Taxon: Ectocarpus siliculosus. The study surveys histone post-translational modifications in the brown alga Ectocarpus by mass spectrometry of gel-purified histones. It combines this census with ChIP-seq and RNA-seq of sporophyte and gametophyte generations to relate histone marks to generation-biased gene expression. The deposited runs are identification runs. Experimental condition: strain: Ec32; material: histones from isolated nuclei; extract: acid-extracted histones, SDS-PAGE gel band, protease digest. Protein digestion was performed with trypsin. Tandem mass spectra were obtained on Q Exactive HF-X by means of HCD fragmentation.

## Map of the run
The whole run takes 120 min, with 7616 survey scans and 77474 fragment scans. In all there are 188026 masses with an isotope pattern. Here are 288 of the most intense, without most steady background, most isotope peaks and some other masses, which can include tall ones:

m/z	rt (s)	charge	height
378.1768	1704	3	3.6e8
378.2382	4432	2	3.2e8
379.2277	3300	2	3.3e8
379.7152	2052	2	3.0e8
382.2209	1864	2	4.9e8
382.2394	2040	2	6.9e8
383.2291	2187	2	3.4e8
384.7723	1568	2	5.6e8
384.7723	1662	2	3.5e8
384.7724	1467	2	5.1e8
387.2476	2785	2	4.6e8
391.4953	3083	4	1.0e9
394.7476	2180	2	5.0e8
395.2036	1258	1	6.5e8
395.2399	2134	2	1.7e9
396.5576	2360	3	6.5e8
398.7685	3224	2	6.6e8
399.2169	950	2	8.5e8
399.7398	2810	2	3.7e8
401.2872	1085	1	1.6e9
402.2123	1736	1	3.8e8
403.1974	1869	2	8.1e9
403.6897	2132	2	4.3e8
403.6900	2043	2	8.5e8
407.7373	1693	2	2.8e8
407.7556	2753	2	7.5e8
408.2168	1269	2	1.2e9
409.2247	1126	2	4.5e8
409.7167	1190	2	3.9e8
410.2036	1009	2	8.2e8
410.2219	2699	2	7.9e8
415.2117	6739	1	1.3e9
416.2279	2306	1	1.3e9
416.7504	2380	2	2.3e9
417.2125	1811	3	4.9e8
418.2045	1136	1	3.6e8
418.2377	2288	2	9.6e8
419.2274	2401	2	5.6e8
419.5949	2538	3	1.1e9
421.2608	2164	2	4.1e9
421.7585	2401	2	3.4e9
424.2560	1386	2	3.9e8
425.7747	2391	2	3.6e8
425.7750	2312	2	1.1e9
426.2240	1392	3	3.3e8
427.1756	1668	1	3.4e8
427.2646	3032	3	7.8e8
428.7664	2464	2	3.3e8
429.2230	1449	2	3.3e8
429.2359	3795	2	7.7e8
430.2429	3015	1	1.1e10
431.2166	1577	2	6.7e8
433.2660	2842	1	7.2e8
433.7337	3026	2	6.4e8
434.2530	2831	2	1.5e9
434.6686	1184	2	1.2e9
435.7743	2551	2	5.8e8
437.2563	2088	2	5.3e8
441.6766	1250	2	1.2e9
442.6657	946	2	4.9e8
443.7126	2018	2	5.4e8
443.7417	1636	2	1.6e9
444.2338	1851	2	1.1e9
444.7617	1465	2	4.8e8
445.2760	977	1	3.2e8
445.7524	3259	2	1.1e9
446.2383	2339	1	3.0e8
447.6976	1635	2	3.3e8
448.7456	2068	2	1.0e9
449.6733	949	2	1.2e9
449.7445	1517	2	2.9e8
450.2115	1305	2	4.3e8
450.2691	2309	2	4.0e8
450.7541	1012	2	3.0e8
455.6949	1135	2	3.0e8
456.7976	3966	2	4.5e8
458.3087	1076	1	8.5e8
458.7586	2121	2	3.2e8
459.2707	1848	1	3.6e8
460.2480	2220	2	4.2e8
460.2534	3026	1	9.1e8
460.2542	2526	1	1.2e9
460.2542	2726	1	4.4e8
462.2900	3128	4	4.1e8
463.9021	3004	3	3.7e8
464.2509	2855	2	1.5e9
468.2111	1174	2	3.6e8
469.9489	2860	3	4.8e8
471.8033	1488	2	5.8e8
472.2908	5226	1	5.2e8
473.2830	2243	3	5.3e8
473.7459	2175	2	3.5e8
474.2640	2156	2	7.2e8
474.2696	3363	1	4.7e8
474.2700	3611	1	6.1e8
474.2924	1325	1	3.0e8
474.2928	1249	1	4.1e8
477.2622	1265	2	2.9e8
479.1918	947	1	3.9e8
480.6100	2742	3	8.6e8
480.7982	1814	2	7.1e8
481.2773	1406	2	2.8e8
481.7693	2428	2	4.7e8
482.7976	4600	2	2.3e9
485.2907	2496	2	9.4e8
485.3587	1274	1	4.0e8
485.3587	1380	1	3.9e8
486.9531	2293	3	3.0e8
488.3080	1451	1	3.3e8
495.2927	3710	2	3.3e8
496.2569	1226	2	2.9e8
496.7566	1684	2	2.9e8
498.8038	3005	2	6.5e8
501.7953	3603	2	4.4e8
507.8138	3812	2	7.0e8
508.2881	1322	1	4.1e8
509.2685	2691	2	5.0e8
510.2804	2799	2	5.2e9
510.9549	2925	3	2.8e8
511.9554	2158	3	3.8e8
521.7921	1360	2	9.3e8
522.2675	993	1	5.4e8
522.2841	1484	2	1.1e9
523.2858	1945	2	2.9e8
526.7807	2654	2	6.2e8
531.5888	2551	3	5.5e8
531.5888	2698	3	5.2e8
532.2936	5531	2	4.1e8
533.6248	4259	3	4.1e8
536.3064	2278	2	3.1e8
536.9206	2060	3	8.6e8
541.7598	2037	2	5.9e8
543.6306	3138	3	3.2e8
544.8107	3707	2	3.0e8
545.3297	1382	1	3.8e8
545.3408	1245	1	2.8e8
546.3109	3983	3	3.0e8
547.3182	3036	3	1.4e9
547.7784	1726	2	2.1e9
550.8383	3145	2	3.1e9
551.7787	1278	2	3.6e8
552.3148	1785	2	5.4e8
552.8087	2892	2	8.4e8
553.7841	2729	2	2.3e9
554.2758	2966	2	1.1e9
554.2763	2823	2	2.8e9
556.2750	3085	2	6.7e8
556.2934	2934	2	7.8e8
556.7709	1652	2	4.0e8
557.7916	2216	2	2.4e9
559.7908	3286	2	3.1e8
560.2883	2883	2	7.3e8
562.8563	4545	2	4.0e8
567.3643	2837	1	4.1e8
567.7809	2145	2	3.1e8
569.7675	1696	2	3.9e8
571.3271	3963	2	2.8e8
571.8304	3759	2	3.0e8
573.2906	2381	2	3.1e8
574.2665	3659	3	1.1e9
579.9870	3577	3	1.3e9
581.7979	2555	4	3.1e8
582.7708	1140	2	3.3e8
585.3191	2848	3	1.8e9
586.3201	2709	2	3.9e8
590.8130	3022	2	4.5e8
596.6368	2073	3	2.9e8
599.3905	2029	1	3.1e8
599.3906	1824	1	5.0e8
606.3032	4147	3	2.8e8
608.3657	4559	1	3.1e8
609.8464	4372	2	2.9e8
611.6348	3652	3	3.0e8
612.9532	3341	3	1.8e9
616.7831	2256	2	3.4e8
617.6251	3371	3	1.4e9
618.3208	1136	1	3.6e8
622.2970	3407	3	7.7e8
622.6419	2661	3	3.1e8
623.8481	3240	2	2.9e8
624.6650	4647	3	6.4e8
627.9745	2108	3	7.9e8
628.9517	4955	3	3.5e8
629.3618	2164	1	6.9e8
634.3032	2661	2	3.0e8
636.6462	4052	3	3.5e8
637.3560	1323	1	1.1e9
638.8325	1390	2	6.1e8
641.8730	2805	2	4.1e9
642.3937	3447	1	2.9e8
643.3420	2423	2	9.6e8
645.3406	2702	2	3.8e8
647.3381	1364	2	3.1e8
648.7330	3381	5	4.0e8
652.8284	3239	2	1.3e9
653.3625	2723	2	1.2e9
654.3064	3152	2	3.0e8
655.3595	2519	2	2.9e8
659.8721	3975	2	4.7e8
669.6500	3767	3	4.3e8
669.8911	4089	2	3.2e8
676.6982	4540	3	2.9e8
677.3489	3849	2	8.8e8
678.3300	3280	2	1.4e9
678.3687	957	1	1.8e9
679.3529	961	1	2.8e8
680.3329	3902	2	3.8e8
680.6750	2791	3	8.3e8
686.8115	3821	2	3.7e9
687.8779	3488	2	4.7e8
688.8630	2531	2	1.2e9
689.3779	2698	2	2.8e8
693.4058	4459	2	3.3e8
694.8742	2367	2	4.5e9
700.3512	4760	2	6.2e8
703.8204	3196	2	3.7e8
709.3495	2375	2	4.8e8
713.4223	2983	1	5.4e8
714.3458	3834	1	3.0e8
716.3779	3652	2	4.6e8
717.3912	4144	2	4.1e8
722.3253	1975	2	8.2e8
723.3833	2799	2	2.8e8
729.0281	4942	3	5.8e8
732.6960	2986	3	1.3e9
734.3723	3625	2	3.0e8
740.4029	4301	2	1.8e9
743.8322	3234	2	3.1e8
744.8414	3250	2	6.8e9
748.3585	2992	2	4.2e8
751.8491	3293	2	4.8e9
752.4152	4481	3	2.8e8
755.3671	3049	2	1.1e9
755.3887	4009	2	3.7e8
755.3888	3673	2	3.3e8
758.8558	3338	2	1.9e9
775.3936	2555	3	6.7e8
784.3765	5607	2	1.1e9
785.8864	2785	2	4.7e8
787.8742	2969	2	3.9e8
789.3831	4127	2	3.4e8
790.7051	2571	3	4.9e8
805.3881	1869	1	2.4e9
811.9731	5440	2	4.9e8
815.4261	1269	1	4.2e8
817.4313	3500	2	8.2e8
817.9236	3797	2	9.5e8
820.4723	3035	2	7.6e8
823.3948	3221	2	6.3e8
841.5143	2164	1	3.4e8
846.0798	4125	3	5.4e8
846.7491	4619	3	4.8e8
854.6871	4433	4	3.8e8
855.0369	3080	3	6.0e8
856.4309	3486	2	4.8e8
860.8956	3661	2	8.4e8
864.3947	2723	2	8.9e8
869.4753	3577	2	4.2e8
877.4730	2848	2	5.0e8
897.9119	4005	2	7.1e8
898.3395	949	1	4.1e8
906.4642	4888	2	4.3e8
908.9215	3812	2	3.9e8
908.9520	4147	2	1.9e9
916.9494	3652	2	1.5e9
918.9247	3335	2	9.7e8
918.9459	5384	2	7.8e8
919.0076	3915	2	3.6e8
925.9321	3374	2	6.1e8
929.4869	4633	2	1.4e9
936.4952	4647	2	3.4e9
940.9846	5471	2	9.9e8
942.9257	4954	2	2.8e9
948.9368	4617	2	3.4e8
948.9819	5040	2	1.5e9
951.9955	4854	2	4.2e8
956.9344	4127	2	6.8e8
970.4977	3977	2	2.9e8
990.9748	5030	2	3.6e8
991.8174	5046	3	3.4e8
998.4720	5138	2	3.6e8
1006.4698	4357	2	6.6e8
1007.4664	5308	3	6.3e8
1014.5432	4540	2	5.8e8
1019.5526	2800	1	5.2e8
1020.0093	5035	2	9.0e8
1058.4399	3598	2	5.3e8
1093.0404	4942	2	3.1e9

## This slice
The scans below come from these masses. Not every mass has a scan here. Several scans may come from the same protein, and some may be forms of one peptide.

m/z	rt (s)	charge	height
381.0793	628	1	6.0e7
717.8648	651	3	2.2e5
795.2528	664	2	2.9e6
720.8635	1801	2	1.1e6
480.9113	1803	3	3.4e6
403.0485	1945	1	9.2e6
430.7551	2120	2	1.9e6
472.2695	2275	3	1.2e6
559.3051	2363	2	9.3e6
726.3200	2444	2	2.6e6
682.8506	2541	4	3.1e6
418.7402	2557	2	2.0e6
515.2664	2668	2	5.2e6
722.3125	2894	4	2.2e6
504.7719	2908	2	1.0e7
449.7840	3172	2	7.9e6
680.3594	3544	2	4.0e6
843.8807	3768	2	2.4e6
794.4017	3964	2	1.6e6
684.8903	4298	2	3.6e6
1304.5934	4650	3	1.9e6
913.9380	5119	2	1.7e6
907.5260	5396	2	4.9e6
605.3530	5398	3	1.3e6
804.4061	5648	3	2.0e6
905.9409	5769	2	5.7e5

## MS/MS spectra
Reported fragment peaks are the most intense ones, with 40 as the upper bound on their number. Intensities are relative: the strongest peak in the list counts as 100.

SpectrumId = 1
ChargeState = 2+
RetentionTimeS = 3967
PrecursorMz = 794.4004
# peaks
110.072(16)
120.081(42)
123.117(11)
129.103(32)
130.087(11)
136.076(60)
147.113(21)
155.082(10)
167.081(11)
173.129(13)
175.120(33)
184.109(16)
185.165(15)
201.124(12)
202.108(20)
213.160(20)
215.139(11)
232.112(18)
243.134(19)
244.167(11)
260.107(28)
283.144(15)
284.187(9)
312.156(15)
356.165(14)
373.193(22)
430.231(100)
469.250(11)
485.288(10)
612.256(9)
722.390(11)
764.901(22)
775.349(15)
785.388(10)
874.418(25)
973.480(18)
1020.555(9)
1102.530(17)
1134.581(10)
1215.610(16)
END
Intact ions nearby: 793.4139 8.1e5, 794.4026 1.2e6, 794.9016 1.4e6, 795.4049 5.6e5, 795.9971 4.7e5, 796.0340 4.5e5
Proposed peptides:
1. QMILEVVETDPGEK: 0.99
Protein: Elongation factor P (Esi_0032_0125, D7FX61)
Labelled peaks:
ion	m/z
y1-H2O	129.103
y1-NH3	130.087
y1	147.113
PG internal	155.082
LE-CO internal	215.139
a2	232.112
LE internal	243.134
b2	260.107
b3-NH3	356.165
b3	373.193
y4	430.231
b4-NH3	469.250
y7	775.349
y8	874.418
y9	973.480
y10	1102.530
y11	1215.610

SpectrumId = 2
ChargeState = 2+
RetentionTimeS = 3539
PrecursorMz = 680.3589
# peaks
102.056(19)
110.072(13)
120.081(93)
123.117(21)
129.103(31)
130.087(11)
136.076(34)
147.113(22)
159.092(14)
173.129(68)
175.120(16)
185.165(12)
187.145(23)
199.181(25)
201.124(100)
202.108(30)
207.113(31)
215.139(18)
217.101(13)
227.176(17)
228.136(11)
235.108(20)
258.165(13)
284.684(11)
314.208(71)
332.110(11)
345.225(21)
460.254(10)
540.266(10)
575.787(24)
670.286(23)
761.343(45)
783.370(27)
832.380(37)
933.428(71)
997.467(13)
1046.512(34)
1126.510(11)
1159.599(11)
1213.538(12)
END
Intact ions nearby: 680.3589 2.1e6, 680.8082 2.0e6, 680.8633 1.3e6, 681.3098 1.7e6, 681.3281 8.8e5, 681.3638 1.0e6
Proposed peptides:
1. SIIITAGEDDLGR: 0.99
Protein: Copper/zinc superoxide dismutase (putative, D7FM93)
Labelled peaks:
ion	m/z
imm(E)	102.056
a2	173.129
y1	175.120
IT-CO internal	187.145
II-CO internal	199.181
b2	201.124
IT internal	215.139
II internal	227.176
b3	314.208
y3	345.225
y4	460.254
y7	761.343
y8	832.380
y9	933.428
y10	1046.512
y11	1159.599

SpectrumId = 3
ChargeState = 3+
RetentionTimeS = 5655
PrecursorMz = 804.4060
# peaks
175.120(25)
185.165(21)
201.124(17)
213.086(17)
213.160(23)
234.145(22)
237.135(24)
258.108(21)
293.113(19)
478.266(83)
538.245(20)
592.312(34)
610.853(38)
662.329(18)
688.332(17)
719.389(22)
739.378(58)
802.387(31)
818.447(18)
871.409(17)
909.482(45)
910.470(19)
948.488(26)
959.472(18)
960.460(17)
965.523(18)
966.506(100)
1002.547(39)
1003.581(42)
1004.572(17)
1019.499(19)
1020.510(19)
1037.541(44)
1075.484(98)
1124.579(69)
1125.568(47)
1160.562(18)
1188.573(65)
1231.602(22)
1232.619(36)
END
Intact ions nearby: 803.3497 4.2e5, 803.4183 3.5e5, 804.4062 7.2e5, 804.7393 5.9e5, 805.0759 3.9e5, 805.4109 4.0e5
Proposed peptides:
1. VHVFGDFSEGLVSAGGIFNPFSK: 0.99
Protein: Copper/zinc superoxide dismutase (putative, D7FM93)
Labelled peaks:
ion	m/z
LV-CO internal	185.165
LV internal	213.160
y2	234.145
b2	237.135
y4	478.266
b10++	538.245
y5	592.312
y6	739.378
b7	802.387
b8-H2O	871.409
y8	909.482
b18++	910.470
y9-H2O	948.488
y9	966.506
y10-NH3	1020.510
y10	1037.541
b10	1075.484
y11	1124.579
b11	1188.573

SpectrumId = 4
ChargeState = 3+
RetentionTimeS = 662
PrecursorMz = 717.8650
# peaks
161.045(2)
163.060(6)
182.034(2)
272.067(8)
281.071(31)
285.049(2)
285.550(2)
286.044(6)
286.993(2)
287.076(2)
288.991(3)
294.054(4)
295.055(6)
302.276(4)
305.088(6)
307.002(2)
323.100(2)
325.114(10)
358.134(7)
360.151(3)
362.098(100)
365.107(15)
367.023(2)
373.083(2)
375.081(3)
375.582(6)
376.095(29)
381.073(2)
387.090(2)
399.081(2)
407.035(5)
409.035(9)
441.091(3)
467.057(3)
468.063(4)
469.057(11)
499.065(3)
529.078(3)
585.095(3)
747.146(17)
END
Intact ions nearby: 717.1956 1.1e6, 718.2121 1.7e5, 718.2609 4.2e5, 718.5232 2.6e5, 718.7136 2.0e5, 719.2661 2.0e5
Proposed peptides: no peptide assigned

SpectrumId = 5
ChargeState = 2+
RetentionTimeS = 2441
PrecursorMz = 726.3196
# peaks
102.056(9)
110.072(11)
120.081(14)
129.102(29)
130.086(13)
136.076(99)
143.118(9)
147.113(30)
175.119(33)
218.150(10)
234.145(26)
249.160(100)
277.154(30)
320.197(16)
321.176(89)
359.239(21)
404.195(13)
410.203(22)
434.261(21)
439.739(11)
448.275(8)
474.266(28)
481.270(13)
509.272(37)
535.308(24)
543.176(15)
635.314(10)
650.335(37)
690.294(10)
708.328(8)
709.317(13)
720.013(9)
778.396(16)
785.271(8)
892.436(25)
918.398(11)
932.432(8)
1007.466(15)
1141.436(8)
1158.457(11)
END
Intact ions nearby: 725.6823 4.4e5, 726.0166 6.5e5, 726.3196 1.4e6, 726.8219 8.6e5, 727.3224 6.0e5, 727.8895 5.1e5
Proposed peptides:
1. NGM(ox)TIDIDGNPC(cam)K isolated at M+1: 0.70
Protein: Elongation factor P (Esi_0032_0125, D7FX61), if the peptide is right
Labelled peaks:
ion	m/z
y1-H2O	129.102
y1-NH3	130.086
y1	147.113
y3	404.195
y6	690.294
y8	918.398

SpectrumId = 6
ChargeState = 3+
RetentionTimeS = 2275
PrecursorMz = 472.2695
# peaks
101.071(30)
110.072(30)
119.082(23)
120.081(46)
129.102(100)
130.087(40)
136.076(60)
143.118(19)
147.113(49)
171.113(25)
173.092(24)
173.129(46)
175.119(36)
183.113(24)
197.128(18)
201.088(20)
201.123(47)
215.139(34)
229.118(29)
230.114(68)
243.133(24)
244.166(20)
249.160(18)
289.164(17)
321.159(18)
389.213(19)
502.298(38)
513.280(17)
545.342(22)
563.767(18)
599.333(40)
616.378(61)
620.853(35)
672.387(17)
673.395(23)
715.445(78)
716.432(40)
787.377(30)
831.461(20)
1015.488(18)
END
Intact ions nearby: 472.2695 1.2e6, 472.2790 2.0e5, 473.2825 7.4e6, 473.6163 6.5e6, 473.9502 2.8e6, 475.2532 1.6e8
Proposed peptides:
1. KEIDAELKGNVAK: 0.70
Protein: Heat shock protein 70 (Hsp, D7G709), if the peptide is right
Labelled peaks:
ion	m/z
y1-H2O	129.102
y1-NH3	130.087
y1	147.113
y2-NH3	201.123
b11++	599.333
y6	616.378

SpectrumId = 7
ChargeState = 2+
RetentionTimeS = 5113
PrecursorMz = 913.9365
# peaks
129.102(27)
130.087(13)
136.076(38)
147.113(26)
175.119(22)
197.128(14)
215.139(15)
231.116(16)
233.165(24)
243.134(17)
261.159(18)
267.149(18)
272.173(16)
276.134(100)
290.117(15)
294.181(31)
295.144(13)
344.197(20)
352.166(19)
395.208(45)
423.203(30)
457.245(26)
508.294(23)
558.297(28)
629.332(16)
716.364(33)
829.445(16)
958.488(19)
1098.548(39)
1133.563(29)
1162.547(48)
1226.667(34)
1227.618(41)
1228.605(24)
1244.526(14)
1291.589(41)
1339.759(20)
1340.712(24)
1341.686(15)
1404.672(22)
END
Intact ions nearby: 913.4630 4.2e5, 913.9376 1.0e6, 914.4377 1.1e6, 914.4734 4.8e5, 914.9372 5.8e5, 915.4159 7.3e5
Proposed peptides:
1. AGFFLEGM(ox)ELSATYFK: 0.99
Protein: Elongation factor P (Esi_0032_0125, D7FX61)
Labelled peaks:
ion	m/z
y1-H2O	129.102
y1-NH3	130.087
imm(Y)	136.076
y1	147.113
LE-CO internal	215.139
FL-CO internal	233.165
LE internal	243.134
FL internal	261.159
FF-CO internal	267.149
b3	276.134
y2	294.181
FF internal	295.144
GFF internal	352.166
a4	395.208
b4	423.203
y3	457.245
y4	558.297
y5	629.332
y6	716.364
y7	829.445
y8	958.488
y10-CH4SO	1098.548
y10	1162.547
y11	1291.589
y12	1404.672

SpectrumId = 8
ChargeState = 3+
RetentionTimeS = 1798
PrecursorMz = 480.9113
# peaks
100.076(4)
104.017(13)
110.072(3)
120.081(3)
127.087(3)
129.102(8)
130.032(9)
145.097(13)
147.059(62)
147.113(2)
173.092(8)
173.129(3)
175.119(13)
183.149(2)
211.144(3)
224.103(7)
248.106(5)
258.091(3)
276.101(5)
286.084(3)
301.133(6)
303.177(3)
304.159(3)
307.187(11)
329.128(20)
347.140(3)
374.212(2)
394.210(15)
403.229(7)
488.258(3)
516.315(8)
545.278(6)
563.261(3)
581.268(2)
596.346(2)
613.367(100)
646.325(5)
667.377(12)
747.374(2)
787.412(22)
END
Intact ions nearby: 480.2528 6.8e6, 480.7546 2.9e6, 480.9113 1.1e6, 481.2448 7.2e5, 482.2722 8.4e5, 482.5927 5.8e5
Proposed peptides:
1. GGHELSLTTGNAGAR: 0.90
Protein: Copper/zinc superoxide dismutase (putative, D7FM93)
Labelled peaks:
ion	m/z
imm(H)	110.072
y1	175.119
y3	303.177
y4	374.212
y5	488.258
y6	545.278
b6-H2O	563.261
b6	581.268
y7	646.325
y8	747.374

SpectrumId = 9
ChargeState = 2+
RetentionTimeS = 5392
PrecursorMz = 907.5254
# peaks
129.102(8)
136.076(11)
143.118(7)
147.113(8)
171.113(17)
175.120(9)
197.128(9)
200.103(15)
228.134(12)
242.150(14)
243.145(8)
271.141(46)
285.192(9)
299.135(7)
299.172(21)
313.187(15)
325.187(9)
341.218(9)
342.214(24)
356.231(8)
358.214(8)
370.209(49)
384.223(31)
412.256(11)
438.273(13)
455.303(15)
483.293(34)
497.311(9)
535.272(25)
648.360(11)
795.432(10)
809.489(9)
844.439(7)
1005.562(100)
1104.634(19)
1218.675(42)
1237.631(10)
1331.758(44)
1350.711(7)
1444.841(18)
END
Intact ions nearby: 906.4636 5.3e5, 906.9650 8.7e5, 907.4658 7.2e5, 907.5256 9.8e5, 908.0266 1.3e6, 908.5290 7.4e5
Proposed peptides:
1. VAAGAIINVPLFITTGEK: 0.99
Protein: Elongation factor P (Esi_0032_0125, D7FX61)
Labelled peaks:
ion	m/z
y1-H2O	129.102
a2	143.118
y1	147.113
b2	171.113
VP internal	197.128
AAG internal	200.103
IN internal	228.134
b3	242.150
AAGA internal	271.141
b4	299.172
AGAI internal	313.187
IIN internal	341.218
a5	342.214
PLF internal	358.214
b5	370.209
AIIN internal	412.256
b6	483.293
y5	535.272
y6	648.360
y7	795.432
b9	809.489
y9	1005.562
y10	1104.634
y11	1218.675
y12	1331.758
y13	1444.841

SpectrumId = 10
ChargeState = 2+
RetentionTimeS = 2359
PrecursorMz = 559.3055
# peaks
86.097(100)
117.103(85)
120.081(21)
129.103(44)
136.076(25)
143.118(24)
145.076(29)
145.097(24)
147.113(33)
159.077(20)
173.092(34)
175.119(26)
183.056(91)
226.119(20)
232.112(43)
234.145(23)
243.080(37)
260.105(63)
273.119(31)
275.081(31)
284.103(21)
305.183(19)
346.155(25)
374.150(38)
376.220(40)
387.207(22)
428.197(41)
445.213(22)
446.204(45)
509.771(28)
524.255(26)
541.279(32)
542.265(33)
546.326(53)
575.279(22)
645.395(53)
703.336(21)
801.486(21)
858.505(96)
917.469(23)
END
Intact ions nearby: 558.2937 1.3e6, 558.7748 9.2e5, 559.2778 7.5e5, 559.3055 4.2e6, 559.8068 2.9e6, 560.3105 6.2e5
Proposed peptides:
1. VC(cam)GGVVGIAASK: 0.99
Protein: Copper/zinc superoxide dismutase (putative, D7FM93)
Labelled peaks:
ion	m/z
imm(L/I)	86.097
y1-H2O	129.103
y1	147.113
AS internal	159.077
a2	232.112
y2	234.145
b2	260.105
C(cam)GG internal	275.081
y3	305.183
a4	346.155
b4	374.150
y4	376.220
y11++	509.771
y6	546.326
y7	645.395
y9	801.486
y10	858.505

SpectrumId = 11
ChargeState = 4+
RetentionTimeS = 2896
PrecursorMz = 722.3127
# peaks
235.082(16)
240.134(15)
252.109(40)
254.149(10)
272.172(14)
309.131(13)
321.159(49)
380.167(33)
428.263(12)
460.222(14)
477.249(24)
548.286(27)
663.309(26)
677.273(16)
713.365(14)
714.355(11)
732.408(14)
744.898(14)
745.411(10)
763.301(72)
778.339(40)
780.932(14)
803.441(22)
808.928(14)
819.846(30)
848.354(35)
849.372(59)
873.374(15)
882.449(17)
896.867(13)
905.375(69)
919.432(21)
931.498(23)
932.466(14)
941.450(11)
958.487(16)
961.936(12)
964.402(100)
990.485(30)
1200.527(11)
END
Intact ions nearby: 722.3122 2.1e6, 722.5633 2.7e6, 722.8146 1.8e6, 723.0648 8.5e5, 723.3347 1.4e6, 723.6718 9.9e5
Proposed peptides:
1. NHGAPDDEDRM(ox)VGDLGNIDADDAGVC(pam)K: 0.70
Protein: Copper/zinc superoxide dismutase (putative, D7FM93), if the peptide is right
Labelled peaks:
ion	m/z
b2-NH3	235.082
b2	252.109
b3	309.131
y2	321.159
b4	380.167
y4-NH3	460.222
y4	477.249
y5	548.286
y6	663.309
b12++	677.273
b14++	763.301
y7	778.339
b15++	819.846
b16++	848.354
y8	849.372
b17-NH3++	896.867
b17++	905.375
y9	964.402

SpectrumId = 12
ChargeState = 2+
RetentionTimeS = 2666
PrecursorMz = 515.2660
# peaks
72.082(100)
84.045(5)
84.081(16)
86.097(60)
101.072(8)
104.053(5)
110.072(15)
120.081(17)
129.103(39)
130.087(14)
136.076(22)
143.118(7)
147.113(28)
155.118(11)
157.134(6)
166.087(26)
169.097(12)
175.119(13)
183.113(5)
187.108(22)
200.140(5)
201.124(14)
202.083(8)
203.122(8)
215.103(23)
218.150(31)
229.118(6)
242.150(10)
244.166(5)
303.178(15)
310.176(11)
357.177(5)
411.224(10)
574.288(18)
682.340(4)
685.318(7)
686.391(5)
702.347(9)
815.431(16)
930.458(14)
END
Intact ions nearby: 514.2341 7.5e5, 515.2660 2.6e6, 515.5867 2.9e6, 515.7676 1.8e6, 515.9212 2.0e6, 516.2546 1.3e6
Proposed peptides:
1. VDLQYTYK: 0.99
Protein: Elongation factor P (Esi_0032_0125, D7FX61)
Labelled peaks:
ion	m/z
imm(V)	72.082
imm(Q-NH3)	84.045
imm(K-NH3)	84.081
imm(L/I)	86.097
imm(Q)	101.072
y1-H2O	129.103
y1-NH3	130.087
imm(Y)	136.076
y1	147.113
a2	187.108
DL-CO internal	201.124
b2	215.103
DL internal	229.118
LQ internal	242.150
y2	310.176
DLQ internal	357.177
y3	411.224
y4	574.288
y5-NH3	685.318
y5	702.347
y6	815.431
y7	930.458

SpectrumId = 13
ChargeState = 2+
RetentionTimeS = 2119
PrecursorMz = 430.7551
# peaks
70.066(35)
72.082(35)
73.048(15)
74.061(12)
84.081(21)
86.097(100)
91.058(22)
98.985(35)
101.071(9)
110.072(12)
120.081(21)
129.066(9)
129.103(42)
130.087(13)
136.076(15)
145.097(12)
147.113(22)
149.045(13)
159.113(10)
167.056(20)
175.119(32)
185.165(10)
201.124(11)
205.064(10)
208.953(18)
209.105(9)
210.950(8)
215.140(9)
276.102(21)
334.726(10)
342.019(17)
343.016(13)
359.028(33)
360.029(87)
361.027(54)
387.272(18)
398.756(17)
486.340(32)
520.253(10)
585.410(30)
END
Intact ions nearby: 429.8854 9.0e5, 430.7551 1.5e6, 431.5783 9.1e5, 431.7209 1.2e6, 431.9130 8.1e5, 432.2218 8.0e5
Proposed peptides:
1. AGM(ox)VVVIR: 0.99
Protein: dihydroxy-acid dehydratase (DAD, D7FUG8)
Labelled peaks:
ion	m/z
imm(V)	72.082
imm(L/I)	86.097
a2	101.071
b2	129.066
y1	175.119
b3	276.102
y3	387.272
precursor-CH4SO++	398.756
y4	486.340
y5	585.410

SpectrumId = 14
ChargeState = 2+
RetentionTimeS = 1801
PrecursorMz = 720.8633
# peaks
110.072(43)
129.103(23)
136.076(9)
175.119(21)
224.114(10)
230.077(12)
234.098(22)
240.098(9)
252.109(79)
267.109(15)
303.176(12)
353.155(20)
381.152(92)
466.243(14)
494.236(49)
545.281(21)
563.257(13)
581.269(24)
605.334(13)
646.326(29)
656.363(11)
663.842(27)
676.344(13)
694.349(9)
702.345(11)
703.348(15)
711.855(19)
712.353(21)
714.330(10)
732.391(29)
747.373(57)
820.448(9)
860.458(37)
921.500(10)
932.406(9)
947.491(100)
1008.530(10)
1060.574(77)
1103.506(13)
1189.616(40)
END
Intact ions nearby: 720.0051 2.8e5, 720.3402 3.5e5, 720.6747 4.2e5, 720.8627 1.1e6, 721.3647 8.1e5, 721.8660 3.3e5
Same neutral mass as scan 8, in a different charge state and at about the same time. Recurring here: scan 8's b6, y1, y3, y6, y7 and y8.
Proposed peptides:
1. GGHELSLTTGNAGAR: 0.99
Protein: Copper/zinc superoxide dismutase (putative, D7FM93)
Labelled peaks:
ion	m/z
imm(H)	110.072
y1	175.119
a3	224.114
b3-H2O	234.098
b3	252.109
HE internal	267.109
y3	303.176
a4	353.155
b4	381.152
a5	466.243
b5	494.236
y6	545.281
b6-H2O	563.257
b6	581.269
y7	646.326
y13++	663.842
b7-H2O	676.344
b7	694.349
precursor-H2O++	711.855
precursor-NH3++	712.353
y8	747.373
y9	860.458
y10	947.491
y11	1060.574
y12	1189.616

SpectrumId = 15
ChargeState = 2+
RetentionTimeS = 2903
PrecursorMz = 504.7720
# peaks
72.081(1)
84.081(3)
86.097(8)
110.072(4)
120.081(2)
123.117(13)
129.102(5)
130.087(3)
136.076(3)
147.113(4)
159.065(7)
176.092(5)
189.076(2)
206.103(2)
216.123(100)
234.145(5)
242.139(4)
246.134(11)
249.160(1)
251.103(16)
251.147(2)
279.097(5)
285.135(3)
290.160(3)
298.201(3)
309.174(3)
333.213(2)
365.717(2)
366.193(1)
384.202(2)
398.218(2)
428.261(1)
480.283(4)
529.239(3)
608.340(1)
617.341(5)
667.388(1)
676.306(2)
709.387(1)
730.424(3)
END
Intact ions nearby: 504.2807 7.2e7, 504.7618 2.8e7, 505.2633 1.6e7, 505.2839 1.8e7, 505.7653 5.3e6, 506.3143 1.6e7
Proposed peptides:
1. EGLTFSGVAK: 0.90
Protein: dihydroxy-acid dehydratase (DAD, D7FUG8)
Labelled peaks:
ion	m/z
imm(V)	72.081
imm(K-NH3)	84.081
imm(L/I)	86.097
imm(F)	120.081
y1-H2O	129.102
y1-NH3	130.087
y1	147.113
y6	608.340
y7	709.387
Further peaks fit a co-eluting peptide: DYLHFVSK/2 at m/z 504.76, with y2 234.145, b2 279.097, y3 333.213, y4 480.283, b4 529.239, y5 617.341, b5 676.306, y6 730.424

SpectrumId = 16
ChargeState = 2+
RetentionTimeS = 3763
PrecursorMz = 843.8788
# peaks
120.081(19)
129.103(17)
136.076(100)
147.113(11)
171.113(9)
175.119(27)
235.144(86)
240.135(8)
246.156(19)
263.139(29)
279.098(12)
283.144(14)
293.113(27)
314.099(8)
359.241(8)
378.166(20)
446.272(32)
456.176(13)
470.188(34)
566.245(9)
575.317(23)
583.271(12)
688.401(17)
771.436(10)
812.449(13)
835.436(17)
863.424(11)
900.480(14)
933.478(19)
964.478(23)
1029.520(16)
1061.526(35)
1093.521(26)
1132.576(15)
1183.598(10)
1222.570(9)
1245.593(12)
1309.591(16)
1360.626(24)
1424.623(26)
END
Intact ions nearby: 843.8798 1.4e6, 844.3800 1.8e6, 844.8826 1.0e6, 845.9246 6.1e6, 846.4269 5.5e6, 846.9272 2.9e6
Proposed peptides:
1. VYDSEEEM(ox)LESLAR: 0.99
Protein: dihydroxy-acid dehydratase (DAD, D7FUG8)
Labelled peaks:
ion	m/z
imm(Y)	136.076
y1	175.119
a2	235.144
y2	246.156
b2	263.139
YD internal	279.098
y3	359.241
b3	378.166
y4	446.272
y5	575.317
y6	688.401
y7-CH4SO	771.436
y7	835.436
y8-CH4SO	900.480
y8	964.478
y9-CH4SO	1029.520
y9	1093.521
y10	1222.570
y11-CH4SO	1245.593
y11	1309.591
y12-CH4SO	1360.626
y12	1424.623

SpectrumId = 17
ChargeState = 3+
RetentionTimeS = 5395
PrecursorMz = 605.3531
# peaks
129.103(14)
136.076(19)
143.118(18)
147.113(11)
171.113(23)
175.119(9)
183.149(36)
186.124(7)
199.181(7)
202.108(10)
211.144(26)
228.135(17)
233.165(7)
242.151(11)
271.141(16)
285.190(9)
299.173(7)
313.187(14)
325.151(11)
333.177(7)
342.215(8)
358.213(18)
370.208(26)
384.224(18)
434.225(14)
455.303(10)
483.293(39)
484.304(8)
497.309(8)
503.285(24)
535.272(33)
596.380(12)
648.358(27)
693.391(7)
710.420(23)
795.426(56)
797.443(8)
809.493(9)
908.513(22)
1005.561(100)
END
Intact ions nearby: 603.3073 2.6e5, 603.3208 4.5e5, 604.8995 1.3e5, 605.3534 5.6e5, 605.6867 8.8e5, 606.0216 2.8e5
Same neutral mass as scan 9, in a different charge state and at about the same time. The peaks in common include that scan's b5, b6, b9, y1, y5, y6, y7 and y9.
Proposed peptides:
1. VAAGAIINVPLFITTGEK: 0.99
Protein: Elongation factor P (Esi_0032_0125, D7FX61)
Labelled peaks:
ion	m/z
y1-H2O	129.103
a2	143.118
y1	147.113
b2	171.113
PL-CO internal	183.149
PL internal	211.144
IN internal	228.135
b3	242.151
AAGA internal	271.141
b4	299.173
AGAI internal	313.187
y3	333.177
a5	342.215
PLF internal	358.213
b5	370.208
y4	434.225
b6	483.293
y9++	503.285
y5	535.272
b7	596.380
y6	648.358
b8-NH3	693.391
b8	710.420
y7	795.426
b9	809.493
y8	908.513
y9	1005.561

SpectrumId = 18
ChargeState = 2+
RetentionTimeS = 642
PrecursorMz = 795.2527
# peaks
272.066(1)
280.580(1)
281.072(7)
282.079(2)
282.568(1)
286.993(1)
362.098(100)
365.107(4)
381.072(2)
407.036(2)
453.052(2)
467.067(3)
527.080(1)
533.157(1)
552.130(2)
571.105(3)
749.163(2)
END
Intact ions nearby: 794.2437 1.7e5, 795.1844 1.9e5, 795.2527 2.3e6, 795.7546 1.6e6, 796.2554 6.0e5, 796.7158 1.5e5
Proposed peptides: none found

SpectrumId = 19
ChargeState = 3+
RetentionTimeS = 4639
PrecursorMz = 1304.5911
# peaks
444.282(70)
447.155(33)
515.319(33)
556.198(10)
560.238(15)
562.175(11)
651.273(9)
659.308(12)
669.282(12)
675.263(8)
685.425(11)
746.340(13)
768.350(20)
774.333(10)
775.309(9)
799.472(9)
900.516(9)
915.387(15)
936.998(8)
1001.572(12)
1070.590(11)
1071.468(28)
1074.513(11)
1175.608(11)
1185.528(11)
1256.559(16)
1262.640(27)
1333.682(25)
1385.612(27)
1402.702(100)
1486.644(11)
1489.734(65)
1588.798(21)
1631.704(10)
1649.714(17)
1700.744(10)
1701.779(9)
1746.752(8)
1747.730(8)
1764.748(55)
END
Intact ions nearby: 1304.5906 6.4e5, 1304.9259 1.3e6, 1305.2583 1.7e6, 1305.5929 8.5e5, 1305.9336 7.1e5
Proposed peptides: none found

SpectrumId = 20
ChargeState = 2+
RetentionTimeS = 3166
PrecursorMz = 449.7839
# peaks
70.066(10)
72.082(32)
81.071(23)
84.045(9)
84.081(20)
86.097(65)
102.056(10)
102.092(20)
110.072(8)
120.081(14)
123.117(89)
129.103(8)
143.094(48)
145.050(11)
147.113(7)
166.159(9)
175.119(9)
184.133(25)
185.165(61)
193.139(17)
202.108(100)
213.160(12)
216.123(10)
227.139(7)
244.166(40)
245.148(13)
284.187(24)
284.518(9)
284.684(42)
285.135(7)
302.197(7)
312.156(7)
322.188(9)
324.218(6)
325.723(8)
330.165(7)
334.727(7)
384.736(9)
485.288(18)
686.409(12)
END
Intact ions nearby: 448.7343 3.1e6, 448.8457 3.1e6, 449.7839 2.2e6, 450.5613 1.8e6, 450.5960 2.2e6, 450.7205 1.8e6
Proposed peptides:
1. VIEVTLPK: 0.90
Protein: Elongation factor P (Esi_0032_0125, D7FX61)
Labelled peaks:
ion	m/z
imm(P)	70.066
imm(V)	72.082
imm(E-H2O)	84.045
imm(K-NH3)	84.081
imm(L/I)	86.097
imm(E)	102.056
y1-H2O	129.103
y1	147.113
a2	185.165
b2	213.160
y2-NH3	227.139
y2	244.166
EVT-H2O internal	312.156
EVT internal	330.165
y6	686.409

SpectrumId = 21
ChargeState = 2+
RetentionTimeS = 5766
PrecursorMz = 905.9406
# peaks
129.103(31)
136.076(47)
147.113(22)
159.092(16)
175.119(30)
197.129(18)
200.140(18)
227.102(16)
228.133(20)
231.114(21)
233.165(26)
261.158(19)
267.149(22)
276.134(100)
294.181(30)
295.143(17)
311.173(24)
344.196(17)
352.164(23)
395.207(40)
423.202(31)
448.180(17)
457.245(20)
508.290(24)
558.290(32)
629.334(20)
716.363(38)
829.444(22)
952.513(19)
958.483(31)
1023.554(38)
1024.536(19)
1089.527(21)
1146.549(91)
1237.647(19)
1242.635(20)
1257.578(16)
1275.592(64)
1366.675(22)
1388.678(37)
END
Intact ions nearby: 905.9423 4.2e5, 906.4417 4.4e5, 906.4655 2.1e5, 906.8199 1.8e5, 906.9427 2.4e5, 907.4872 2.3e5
Compared with scan 7, this peptide measures about 15.99 Da lighter. Shared peaks include scan 7's y1, y2, y3, y4, y5, y6, y7 and y8. Shifted by that mass: scan 7's y10 to 1146.549, y11 to 1275.592, y12 to 1388.678.
Proposed peptides:
1. AGFFLEGMELSATYFK: 0.99
Protein: Elongation factor P (Esi_0032_0125, D7FX61)
Labelled peaks:
ion	m/z
y1-H2O	129.103
imm(Y)	136.076
y1	147.113
FL-CO internal	233.165
FL internal	261.158
FF-CO internal	267.149
b3	276.134
y2	294.181
FF internal	295.143
GFF internal	352.164
a4	395.207
b4	423.202
y3	457.245
y4	558.290
y5	629.334
y6	716.363
y7	829.444
y8	958.483
y9	1089.527
y10	1146.549
y11-H2O	1257.578
y11	1275.592
y12	1388.678

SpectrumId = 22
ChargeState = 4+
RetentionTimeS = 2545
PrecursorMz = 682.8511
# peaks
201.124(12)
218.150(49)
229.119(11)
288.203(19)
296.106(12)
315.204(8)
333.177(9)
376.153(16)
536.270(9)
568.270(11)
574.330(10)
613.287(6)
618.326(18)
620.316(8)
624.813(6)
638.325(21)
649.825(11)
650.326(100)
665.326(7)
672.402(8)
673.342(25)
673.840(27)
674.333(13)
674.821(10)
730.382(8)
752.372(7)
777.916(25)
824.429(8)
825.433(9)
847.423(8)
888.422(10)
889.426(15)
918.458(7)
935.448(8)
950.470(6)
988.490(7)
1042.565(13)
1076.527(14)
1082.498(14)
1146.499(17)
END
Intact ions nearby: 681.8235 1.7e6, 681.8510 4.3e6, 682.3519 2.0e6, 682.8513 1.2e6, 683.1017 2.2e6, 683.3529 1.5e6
Proposed peptides:
1. QM(ox)ILEVVETDPGEKGNTAQGATKPAK: 0.60
Protein: Elongation factor P (Esi_0032_0125, D7FX61), if the peptide is right
Labelled peaks:
ion	m/z
y2-NH3	201.124
y2	218.150
y3	315.204
y7	672.402
b6	730.382
y16++	777.916
y19++	950.470

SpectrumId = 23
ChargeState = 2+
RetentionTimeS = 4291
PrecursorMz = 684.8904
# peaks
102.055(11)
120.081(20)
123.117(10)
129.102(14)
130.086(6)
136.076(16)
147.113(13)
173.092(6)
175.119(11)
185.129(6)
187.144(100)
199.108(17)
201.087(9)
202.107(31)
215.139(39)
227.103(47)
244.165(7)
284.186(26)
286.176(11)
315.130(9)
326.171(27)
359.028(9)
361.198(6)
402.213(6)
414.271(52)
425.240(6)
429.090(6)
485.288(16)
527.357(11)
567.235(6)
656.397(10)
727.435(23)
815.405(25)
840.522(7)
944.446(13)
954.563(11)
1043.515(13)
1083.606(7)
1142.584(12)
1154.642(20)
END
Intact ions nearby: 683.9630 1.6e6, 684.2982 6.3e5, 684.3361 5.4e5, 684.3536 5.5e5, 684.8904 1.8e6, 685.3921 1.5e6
Proposed peptides:
1. TIAENLAELPGLK: 0.99
Protein: dihydroxy-acid dehydratase (DAD, D7FUG8)
Labelled peaks:
ion	m/z
imm(E)	102.055
y1-H2O	129.102
y1-NH3	130.086
y1	147.113
AE-CO internal	173.092
IA internal	185.129
a2	187.144
AE internal	201.087
b2	215.139
b3	286.176
AEN internal	315.130
y4	414.271
y5	527.357
y6	656.397
y7	727.435
y8	840.522
y9	954.563
y10	1083.606
y11	1154.642

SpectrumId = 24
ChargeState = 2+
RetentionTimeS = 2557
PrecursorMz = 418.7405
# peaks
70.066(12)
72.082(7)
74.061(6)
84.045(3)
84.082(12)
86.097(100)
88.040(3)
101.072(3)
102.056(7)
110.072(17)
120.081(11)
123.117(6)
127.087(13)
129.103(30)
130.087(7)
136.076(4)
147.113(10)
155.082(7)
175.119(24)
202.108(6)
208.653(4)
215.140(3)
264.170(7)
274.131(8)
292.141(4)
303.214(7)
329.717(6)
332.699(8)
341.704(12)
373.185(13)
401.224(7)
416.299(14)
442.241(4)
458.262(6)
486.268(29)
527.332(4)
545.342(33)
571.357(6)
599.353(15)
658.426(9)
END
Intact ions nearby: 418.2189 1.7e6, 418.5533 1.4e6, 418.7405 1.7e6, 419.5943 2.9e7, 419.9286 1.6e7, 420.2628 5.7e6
Proposed peptides: unassigned

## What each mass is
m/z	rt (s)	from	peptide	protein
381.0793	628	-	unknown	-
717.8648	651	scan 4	unknown	-
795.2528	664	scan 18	unknown	-
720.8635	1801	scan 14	GGHELSLTTGNAGAR	putative
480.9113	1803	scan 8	GGHELSLTTGNAGAR	putative
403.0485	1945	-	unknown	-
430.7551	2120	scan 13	AGM(ox)VVVIR	DAD
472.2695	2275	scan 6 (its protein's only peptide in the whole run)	KEIDAELKGNVAK (uncertain)	Hsp, if the peptide is right (rests on one peptide)
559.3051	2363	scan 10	VC(cam)GGVVGIAASK	putative
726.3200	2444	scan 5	NGM(ox)TIDIDGNPC(cam)K isolated at M+1 (uncertain)	Elongation factor P (D7FX61), if the peptide is right
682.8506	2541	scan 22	QM(ox)ILEVVETDPGEKGNTAQGATKPAK (uncertain)	Elongation factor P (D7FX61), if the peptide is right
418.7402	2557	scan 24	unknown	-
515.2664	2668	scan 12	VDLQYTYK	Elongation factor P (D7FX61)
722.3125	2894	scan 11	NHGAPDDEDRM(ox)VGDLGNIDADDAGVC(pam)K (uncertain)	putative, if the peptide is right
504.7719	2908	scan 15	EGLTFSGVAK	DAD
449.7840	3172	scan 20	VIEVTLPK	Elongation factor P (D7FX61)
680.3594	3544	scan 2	SIIITAGEDDLGR	putative
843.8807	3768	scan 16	VYDSEEEM(ox)LESLAR	DAD
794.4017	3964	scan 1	QMILEVVETDPGEK	Elongation factor P (D7FX61)
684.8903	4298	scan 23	TIAENLAELPGLK	DAD
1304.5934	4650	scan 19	unknown	-
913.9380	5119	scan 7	AGFFLEGM(ox)ELSATYFK	Elongation factor P (D7FX61)
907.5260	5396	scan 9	VAAGAIINVPLFITTGEK	Elongation factor P (D7FX61)
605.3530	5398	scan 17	VAAGAIINVPLFITTGEK	Elongation factor P (D7FX61)
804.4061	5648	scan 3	VHVFGDFSEGLVSAGGIFNPFSK	putative
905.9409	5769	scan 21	AGFFLEGMELSATYFK	Elongation factor P (D7FX61)

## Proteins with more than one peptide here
- Scans 1, 7, 9, 12, 17, 20 and 21: 5 peptides of Elongation factor P (Esi_0032_0125, D7FX61). These scans cover residues 138-145, 172-187, 190-211 and 224-241 of its 257 residues. Scans 5 and 22 may belong here too.
- Scans 2, 3, 8, 10 and 14: 4 peptides of Copper/zinc superoxide dismutase (putative, D7FM93). These scans cover residues 8-30 and 77-116 of its 116 residues. Scan 11 may belong here too.
- Scans 13, 15, 16 and 23: 4 peptides of dihydroxy-acid dehydratase (DAD, D7FUG8). These scans cover residues 4-16, 55-78 and 83-90 of its 213 residues.